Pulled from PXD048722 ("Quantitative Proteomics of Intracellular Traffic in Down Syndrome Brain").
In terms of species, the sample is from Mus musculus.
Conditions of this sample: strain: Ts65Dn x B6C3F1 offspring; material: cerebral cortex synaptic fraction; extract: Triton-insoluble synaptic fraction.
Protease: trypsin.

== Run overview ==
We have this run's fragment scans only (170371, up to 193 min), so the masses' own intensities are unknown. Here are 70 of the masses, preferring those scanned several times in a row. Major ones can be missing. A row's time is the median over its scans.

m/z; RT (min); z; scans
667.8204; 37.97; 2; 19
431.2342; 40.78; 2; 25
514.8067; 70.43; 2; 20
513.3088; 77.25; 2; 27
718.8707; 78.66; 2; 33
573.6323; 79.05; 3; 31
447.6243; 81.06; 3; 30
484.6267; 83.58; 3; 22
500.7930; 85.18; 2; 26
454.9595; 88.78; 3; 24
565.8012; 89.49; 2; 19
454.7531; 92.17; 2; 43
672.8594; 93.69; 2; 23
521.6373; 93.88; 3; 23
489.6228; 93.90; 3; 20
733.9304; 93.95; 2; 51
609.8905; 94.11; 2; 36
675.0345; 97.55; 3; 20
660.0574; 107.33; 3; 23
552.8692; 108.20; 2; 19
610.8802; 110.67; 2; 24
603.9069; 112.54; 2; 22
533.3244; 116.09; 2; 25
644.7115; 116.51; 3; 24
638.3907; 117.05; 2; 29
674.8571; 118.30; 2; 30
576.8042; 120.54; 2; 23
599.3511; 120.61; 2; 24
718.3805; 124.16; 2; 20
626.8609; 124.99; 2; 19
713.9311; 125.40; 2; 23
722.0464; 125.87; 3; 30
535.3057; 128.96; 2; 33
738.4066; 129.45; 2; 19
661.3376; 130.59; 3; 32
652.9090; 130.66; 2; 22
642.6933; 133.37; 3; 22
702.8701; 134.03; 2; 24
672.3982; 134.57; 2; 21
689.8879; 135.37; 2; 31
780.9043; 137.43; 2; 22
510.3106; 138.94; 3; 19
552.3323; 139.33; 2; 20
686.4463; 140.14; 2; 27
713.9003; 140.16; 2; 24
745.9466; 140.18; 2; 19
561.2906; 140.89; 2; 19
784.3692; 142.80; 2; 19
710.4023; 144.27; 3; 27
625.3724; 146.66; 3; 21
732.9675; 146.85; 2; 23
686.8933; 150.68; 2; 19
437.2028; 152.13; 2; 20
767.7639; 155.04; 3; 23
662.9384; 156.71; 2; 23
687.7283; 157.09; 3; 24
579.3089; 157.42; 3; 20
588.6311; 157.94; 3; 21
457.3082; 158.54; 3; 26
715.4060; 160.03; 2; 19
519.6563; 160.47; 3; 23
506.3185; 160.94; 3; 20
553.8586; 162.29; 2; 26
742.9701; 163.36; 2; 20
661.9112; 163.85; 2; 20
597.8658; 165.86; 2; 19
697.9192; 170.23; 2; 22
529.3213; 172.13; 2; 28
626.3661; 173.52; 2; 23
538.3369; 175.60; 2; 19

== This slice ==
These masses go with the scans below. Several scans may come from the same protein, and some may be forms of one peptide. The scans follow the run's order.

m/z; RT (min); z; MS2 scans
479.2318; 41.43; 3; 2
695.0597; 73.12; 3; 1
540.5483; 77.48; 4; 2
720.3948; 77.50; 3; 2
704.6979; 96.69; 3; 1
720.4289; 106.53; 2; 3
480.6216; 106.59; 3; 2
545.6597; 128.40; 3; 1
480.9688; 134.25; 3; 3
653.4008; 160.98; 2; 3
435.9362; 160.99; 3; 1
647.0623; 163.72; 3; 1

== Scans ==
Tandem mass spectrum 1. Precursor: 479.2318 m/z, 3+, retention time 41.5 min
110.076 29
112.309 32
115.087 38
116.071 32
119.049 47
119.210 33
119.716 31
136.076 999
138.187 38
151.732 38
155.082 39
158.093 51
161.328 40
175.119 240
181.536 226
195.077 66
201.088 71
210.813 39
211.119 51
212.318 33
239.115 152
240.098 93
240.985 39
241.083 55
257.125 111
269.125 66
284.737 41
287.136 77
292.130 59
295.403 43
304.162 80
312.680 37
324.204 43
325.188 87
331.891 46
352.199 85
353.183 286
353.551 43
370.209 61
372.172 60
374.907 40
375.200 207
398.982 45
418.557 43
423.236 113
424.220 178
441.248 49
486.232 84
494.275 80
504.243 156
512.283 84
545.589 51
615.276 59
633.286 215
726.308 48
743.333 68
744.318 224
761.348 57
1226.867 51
Putative peptide: QQLAAYQEEAER
Certainty: 99%
Source protein: Homer protein homolog 1 (Homer1, Q9Z2Y3)
Fragment assignments: 175.12 is y1, 304.16 is y2, 375.20 is y3, 504.24 is y4, 633.29 is y5, 761.35 is y6, 257.13 is b2, 370.21 is b3, 441.25 is b4, 512.28 is b5, 158.09 is y1-NH3, 287.14 is y2-NH3, 486.23 is y4-H2O, 615.28 is y5-H2O, 743.33 is y6-H2O, 744.32 is y6-NH3, 372.17 is y6-H2O 2+, 239.12 is b2-H2O, 240.10 is b2-NH3, 352.20 is b3-H2O, 353.18 is b3-NH3, 423.24 is b4-H2O, 424.22 is b4-NH3, 494.28 is b5-H2O, 201.09 is internal EA, 292.13 is internal YQ, 136.08 is imm Y

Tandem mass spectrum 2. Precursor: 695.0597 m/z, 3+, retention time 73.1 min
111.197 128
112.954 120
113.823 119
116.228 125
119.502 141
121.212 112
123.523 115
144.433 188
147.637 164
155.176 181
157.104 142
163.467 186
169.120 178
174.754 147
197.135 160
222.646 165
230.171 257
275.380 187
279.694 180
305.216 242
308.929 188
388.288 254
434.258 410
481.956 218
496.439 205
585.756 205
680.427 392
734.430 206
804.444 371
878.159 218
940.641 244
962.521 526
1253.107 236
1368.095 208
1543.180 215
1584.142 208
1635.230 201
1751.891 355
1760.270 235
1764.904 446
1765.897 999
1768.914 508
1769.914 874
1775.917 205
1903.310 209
Putative peptide: (+304.21)-ELQEQRDSLTQK(+304.21)
Certainty: 55%
Also possible: other, probability 45%
Source protein: Homer protein homolog 1 (Homer1, Q9Z2Y3), if the peptide is right
Fragment assignments: 680.43 is y3, 434.26 is b1, 804.44 is b4, 305.22 is whole tag

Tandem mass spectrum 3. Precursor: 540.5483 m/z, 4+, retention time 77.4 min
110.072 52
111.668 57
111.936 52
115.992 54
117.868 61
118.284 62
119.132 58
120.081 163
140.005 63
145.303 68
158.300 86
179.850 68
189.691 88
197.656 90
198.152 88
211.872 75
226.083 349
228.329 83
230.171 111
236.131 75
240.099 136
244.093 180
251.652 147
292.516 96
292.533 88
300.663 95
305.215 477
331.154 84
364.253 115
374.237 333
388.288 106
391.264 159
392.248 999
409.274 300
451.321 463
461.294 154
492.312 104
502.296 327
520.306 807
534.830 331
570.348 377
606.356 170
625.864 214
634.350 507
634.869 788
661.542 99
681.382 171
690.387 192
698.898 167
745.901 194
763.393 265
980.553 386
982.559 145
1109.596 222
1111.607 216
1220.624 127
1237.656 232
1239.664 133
Putative peptide: (+304.21)-SQNEQEAFRSNLK(+304.21)
Certainty: 99%
Source protein: Homer protein homolog 1 (Homer1, Q9Z2Y3)
Fragment assignments: 451.32 is y1, 461.29 is y5 2+, 534.83 is y6 2+, 570.35 is y7 2+, 634.87 is y8 2+, 698.90 is y9 2+, 392.25 is b1, 520.31 is b2, 634.35 is b3, 763.39 is b4, 374.24 is y4-H2O 2+, 625.86 is y8-H2O 2+, 690.39 is y9-NH3 2+, 502.30 is b2-H2O, 364.25 is a1, 492.31 is a2, 606.36 is a3, 226.08 is internal NE-H2O, 244.09 is internal NE, 120.08 is imm F, 305.22 is whole tag

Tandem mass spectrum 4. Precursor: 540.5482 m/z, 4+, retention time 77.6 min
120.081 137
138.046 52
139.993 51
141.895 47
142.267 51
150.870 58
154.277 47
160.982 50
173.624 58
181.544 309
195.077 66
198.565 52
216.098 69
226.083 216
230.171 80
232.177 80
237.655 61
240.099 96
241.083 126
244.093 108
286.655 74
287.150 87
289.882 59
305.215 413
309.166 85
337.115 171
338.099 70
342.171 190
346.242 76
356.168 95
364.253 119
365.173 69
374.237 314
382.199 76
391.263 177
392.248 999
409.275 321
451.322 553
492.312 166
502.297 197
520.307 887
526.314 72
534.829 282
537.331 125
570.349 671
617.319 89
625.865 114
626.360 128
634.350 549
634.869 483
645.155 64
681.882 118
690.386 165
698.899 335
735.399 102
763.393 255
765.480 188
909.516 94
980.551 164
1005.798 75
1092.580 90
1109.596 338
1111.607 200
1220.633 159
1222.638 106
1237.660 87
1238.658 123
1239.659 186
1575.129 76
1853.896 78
The same precursor as scan 3 and at about the same time. Recurring here: that scan's b2, b3, b4, y1, y6 2+, y7 2+, y8 2+ and y9 2+.
Putative peptide: (+304.21)-SQNEQEAFRSNLK(+304.21)
Certainty: 99%
Source protein: Homer protein homolog 1 (Homer1, Q9Z2Y3)
Fragment assignments: 451.32 is y1, 765.48 is y4, 534.83 is y6 2+, 570.35 is y7 2+, 634.87 is y8 2+, 698.90 is y9 2+, 392.25 is b1, 520.31 is b2, 634.35 is b3, 763.39 is b4, 374.24 is y4-H2O 2+, 526.31 is y6-NH3 2+, 625.87 is y8-H2O 2+, 626.36 is y8-NH3 2+, 690.39 is y9-NH3 2+, 502.30 is b2-H2O, 617.32 is b3-NH3, 364.25 is a1, 492.31 is a2, 735.40 is a4, 216.10 is internal NE-CO, 226.08 is internal NE-H2O, 244.09 is internal NE, 120.08 is imm F, 305.22 is whole tag

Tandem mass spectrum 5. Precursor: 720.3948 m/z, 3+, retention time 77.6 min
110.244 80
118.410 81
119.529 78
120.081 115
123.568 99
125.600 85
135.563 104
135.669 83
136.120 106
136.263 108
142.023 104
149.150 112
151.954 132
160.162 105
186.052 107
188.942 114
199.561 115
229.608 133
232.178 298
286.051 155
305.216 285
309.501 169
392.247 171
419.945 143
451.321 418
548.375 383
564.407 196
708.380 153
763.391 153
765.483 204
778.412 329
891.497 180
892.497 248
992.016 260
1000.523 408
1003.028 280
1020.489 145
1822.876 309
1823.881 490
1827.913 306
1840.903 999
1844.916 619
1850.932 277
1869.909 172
The same neutral mass as scan 4, in a different charge state and at about the same time. Recurring here: that scan's b1, b4, y1 and y4.
Putative peptide: (+304.21)-SQNEQEAFRSNLK(+304.21)
Certainty: 90%
Source protein: Homer protein homolog 1 (Homer1, Q9Z2Y3)
Fragment assignments: 451.32 is y1, 564.41 is y2, 765.48 is y4, 392.25 is b1, 763.39 is b4, 1020.49 is b6, 120.08 is imm F, 305.22 is whole tag

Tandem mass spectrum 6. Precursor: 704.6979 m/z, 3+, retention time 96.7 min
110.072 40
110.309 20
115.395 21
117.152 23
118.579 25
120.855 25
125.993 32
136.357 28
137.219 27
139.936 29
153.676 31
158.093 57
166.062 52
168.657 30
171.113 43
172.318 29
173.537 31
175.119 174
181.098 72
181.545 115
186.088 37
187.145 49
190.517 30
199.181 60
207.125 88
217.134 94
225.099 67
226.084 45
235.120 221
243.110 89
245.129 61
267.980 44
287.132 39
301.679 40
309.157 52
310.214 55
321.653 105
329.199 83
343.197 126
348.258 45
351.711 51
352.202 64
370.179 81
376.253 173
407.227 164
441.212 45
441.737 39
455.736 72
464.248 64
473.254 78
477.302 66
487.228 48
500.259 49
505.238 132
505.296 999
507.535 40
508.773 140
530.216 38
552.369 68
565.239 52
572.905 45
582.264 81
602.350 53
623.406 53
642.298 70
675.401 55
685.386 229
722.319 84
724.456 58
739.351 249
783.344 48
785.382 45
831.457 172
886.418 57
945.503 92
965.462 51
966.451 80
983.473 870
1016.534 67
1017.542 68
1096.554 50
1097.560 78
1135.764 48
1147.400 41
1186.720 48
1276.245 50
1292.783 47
Putative peptide: (+304.21)-AEPTQNALPFPHSAGDR
Certainty: 99%
Source protein: Homer protein homolog 1 (Homer1, Q9Z2Y3)
Fragment assignments: 175.12 is y1, 505.24 is y5, 642.30 is y6, 321.65 is y6 2+, 739.35 is y7, 370.18 is y7 2+, 886.42 is y8, 983.47 is y9, 1096.55 is y10, 376.25 is b1, 505.30 is b2, 602.35 is b3, 831.46 is b5, 945.50 is b6, 1016.53 is b7, 158.09 is y1-NH3, 487.23 is y5-H2O, 722.32 is y7-NH3, 965.46 is y9-H2O, 966.45 is y9-NH3, 685.39 is b4-H2O, 348.26 is a1, 477.30 is a2, 186.09 is internal NA, 207.13 is internal PH-CO, 217.13 is internal PF-CO, 225.10 is internal HS, 235.12 is internal PH, 243.11 is internal QN, 245.13 is internal PF, 441.21 is internal PTQN, 565.24 is internal PHSAGD, 110.07 is imm H, 1017.54 is b7 isotope

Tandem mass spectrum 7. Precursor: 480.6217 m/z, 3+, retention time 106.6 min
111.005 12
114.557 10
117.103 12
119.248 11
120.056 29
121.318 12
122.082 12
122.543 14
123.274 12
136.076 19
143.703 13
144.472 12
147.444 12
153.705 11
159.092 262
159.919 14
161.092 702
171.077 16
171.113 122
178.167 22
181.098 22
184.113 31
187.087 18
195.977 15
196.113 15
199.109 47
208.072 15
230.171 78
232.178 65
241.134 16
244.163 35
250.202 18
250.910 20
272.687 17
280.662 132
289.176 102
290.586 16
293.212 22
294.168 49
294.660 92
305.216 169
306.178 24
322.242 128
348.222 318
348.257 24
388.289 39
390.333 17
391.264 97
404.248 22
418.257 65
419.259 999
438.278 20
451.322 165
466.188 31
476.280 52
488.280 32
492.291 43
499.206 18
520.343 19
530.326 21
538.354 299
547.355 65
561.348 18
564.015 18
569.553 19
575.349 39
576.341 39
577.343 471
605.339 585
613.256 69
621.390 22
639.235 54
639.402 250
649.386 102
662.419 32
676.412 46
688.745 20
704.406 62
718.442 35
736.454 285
Putative peptide: (+304.21)-NWVPTSK(+304.21)
Certainty: 99%
Source protein: Homer protein homolog 1 (Homer1, Q9Z2Y3)
Fragment assignments: 451.32 is y1, 538.35 is y2, 639.40 is y3, 736.45 is y4, 419.26 is b1, 605.34 is b2, 704.41 is b3, 520.34 is y2-H2O, 621.39 is y3-H2O, 718.44 is y4-H2O, 391.26 is a1, 577.34 is a2, 676.41 is a3, 171.11 is internal PT-CO, 181.10 is internal PT-H2O, 199.11 is internal PT, 159.09 is imm W, 305.22 is whole tag

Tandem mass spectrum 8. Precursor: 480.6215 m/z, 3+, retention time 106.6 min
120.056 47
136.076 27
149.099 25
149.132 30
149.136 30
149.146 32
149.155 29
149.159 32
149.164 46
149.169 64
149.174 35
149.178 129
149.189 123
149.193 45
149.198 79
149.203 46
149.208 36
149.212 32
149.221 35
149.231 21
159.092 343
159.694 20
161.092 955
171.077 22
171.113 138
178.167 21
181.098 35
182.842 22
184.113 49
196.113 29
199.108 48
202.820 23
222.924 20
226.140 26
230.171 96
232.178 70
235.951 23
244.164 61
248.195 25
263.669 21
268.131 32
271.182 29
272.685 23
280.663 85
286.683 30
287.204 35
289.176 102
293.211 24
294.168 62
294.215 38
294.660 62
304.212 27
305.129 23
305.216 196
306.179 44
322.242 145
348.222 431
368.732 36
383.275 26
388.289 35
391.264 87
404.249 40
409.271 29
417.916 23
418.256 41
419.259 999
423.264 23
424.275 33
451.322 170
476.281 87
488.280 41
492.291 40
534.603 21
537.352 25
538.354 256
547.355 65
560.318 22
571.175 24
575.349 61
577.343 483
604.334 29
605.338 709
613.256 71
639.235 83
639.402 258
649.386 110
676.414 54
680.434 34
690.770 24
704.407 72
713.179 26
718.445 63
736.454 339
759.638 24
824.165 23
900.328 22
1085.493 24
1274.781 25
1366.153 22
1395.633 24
The same precursor as scan 7 and at about the same time. Recurring here: scan 7's b1, b2, b3, y1, y2, y3 and y4.
Putative peptide: (+304.21)-NWVPTSK(+304.21)
Certainty: 99%
Source protein: Homer protein homolog 1 (Homer1, Q9Z2Y3)
Fragment assignments: 451.32 is y1, 538.35 is y2, 639.40 is y3, 736.45 is y4, 368.73 is y4 2+, 419.26 is b1, 605.34 is b2, 704.41 is b3, 718.45 is y4-H2O, 391.26 is a1, 577.34 is a2, 676.41 is a3, 171.11 is internal PT-CO, 181.10 is internal PT-H2O, 199.11 is internal PT, 159.09 is imm W, 305.22 is whole tag

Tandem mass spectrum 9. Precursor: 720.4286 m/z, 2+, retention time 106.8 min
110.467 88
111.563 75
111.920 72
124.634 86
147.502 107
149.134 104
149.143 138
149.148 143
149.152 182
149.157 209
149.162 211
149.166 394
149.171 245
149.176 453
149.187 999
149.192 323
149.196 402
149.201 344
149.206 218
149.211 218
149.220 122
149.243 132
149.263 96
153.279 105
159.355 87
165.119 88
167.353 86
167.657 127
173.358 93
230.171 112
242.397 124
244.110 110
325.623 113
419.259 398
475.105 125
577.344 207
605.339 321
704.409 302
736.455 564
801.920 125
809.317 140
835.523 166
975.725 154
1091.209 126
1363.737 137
Same neutral mass as scan 8, in a different charge state and at about the same time. The peaks in common include scan 8's b1, b2, b3 and y4.
Putative peptide: (+304.21)-NWVPTSK(+304.21)
Certainty: 90%
Source protein: Homer protein homolog 1 (Homer1, Q9Z2Y3)
Fragment assignments: 736.46 is y4, 835.52 is y5, 419.26 is b1, 605.34 is b2, 704.41 is b3, 577.34 is a2

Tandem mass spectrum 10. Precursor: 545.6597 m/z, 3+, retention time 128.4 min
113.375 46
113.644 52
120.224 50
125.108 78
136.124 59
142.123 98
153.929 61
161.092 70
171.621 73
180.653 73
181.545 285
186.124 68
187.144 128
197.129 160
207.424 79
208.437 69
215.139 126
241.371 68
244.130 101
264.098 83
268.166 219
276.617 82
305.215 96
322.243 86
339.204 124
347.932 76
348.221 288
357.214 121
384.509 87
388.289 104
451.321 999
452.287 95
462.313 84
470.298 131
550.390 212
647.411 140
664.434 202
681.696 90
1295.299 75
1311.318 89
Putative peptide: LTAALLESTANVK(+304.21)
Certainty: 99%
Source protein: Homer protein homolog 1 (Homer1, Q9Z2Y3)
Fragment assignments: 451.32 is y1, 550.39 is y2, 664.43 is y3, 215.14 is b2, 357.21 is b4, 470.30 is b5, 647.41 is y3-NH3, 197.13 is b2-H2O, 268.17 is b3-H2O, 339.20 is b4-H2O, 452.29 is b5-H2O, 187.14 is a2, 244.13 is internal TAA, 305.22 is whole tag

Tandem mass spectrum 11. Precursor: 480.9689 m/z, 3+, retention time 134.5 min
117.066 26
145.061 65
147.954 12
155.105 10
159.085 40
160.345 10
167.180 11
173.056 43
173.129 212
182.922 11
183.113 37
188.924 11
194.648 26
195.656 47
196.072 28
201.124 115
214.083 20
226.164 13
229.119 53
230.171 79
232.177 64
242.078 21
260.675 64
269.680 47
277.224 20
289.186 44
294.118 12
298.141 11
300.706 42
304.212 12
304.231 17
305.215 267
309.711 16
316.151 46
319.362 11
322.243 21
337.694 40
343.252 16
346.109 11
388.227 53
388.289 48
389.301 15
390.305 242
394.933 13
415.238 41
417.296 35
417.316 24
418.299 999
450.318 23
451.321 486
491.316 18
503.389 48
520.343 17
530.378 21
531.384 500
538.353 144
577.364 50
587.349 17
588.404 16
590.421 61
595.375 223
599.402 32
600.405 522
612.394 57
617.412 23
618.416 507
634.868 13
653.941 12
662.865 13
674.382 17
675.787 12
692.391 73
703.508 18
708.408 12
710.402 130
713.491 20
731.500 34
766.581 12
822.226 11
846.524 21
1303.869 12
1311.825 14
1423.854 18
Putative peptide: (+304.21)-IISLDGSK(+304.21)
Certainty: 99%
Source protein: Homer protein homolog 1 (Homer1, Q9Z2Y3)
Fragment assignments: 451.32 is y1, 226.16 is y1 2+, 538.35 is y2, 269.68 is y2 2+, 595.38 is y3, 710.40 is y4, 418.30 is b1, 531.38 is b2, 618.42 is b3, 731.50 is b4, 846.52 is b5, 520.34 is y2-H2O, 260.68 is y2-H2O 2+, 577.36 is y3-H2O, 289.19 is y3-H2O 2+, 692.39 is y4-H2O, 600.41 is b3-H2O, 713.49 is b4-H2O, 390.31 is a1, 503.39 is a2, 590.42 is a3, 703.51 is a4, 117.07 is internal GS-CO, 145.06 is internal GS, 173.06 is internal DG, 173.13 is internal IS-CO, 183.11 is internal IS-H2O, 201.12 is internal IS, 229.12 is internal LD, 298.14 is internal SLD-H2O, 316.15 is internal SLD, 305.22 is whole tag

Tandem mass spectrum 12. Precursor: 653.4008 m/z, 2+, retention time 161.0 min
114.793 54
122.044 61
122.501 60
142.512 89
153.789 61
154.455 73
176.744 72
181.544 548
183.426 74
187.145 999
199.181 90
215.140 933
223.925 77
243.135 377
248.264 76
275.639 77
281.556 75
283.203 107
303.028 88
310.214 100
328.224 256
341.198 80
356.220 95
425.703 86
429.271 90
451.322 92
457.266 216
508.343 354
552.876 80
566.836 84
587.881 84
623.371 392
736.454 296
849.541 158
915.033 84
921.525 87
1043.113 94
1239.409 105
Putative peptide: TLLEILDGK(+304.21)
Certainty: 99%
Source protein: Homer protein homolog 1 (Homer1, Q9Z2Y3)
Fragment assignments: 451.32 is y1, 508.34 is y2, 623.37 is y3, 736.45 is y4, 849.54 is y5, 215.14 is b2, 328.22 is b3, 457.27 is b4, 310.21 is b3-H2O, 187.15 is a2, 429.27 is a4, 243.14 is internal LE, 356.22 is internal LLE

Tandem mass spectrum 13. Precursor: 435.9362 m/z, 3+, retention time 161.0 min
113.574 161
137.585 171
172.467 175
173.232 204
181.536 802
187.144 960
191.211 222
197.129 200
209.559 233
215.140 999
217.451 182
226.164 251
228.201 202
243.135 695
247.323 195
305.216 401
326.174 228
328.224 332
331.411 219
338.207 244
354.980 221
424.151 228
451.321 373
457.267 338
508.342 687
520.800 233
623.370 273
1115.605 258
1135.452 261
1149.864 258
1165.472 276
The same neutral mass as scan 12, at another charge and at about the same time. Shared peaks include that scan's b2, b3, b4, y1, y2 and y3.
Putative peptide: TLLEILDGK(+304.21)
Certainty: 99%
Source protein: Homer protein homolog 1 (Homer1, Q9Z2Y3)
Fragment assignments: 451.32 is y1, 226.16 is y1 2+, 508.34 is y2, 623.37 is y3, 215.14 is b2, 328.22 is b3, 457.27 is b4, 197.13 is b2-H2O, 187.14 is a2, 243.14 is internal LE, 305.22 is whole tag

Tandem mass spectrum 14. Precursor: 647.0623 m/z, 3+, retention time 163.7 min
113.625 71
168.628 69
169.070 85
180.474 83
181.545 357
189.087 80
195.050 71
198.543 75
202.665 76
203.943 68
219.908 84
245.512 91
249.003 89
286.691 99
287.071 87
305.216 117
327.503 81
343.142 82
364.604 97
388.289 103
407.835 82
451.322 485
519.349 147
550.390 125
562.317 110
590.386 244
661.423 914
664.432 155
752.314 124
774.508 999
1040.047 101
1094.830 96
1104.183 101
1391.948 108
Compared with scan 10, the neutral mass is about 304.21 Da heavier. The peaks in common include scan 10's y1, y2 and y3. Shifted by that mass: that scan's b2 to 519.35, b4 to 661.42, b5 to 774.51.
Putative peptide: (+304.21)-LTAALLESTANVK(+304.21)
Certainty: 99%
Source protein: Homer protein homolog 1 (Homer1, Q9Z2Y3)
Fragment assignments: 451.32 is y1, 550.39 is y2, 664.43 is y3, 519.35 is b2, 590.39 is b3, 661.42 is b4, 774.51 is b5, 189.09 is internal ST, 305.22 is whole tag

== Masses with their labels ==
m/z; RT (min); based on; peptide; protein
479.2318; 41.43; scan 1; QQLAAYQEEAER; Homer1
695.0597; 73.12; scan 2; (+304.21)-ELQEQRDSLTQK(+304.21) (uncertain); Homer1, if the peptide is right
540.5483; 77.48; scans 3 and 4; (+304.21)-SQNEQEAFRSNLK(+304.21); Homer1
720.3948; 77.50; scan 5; (+304.21)-SQNEQEAFRSNLK(+304.21); Homer1
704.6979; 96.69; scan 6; (+304.21)-AEPTQNALPFPHSAGDR; Homer1
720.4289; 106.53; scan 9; (+304.21)-NWVPTSK(+304.21); Homer1
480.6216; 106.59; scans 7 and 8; (+304.21)-NWVPTSK(+304.21); Homer1
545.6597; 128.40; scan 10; LTAALLESTANVK(+304.21); Homer1
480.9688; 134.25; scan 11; (+304.21)-IISLDGSK(+304.21); Homer1
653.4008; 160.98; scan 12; TLLEILDGK(+304.21); Homer1
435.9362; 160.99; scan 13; TLLEILDGK(+304.21); Homer1
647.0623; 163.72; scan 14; (+304.21)-LTAALLESTANVK(+304.21); Homer1

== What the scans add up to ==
- Scans 1, 3, 4, 5, 6, 7, 8, 9, 10, 11, 12, 13 and 14: 7 peptides of Homer protein homolog 1 (Homer1, Q9Z2Y3). These scans cover residues 23-29, 47-54, 164-180, 209-221, 225-236 and 327-348 of its 366 residues. Scan 2 may belong here too.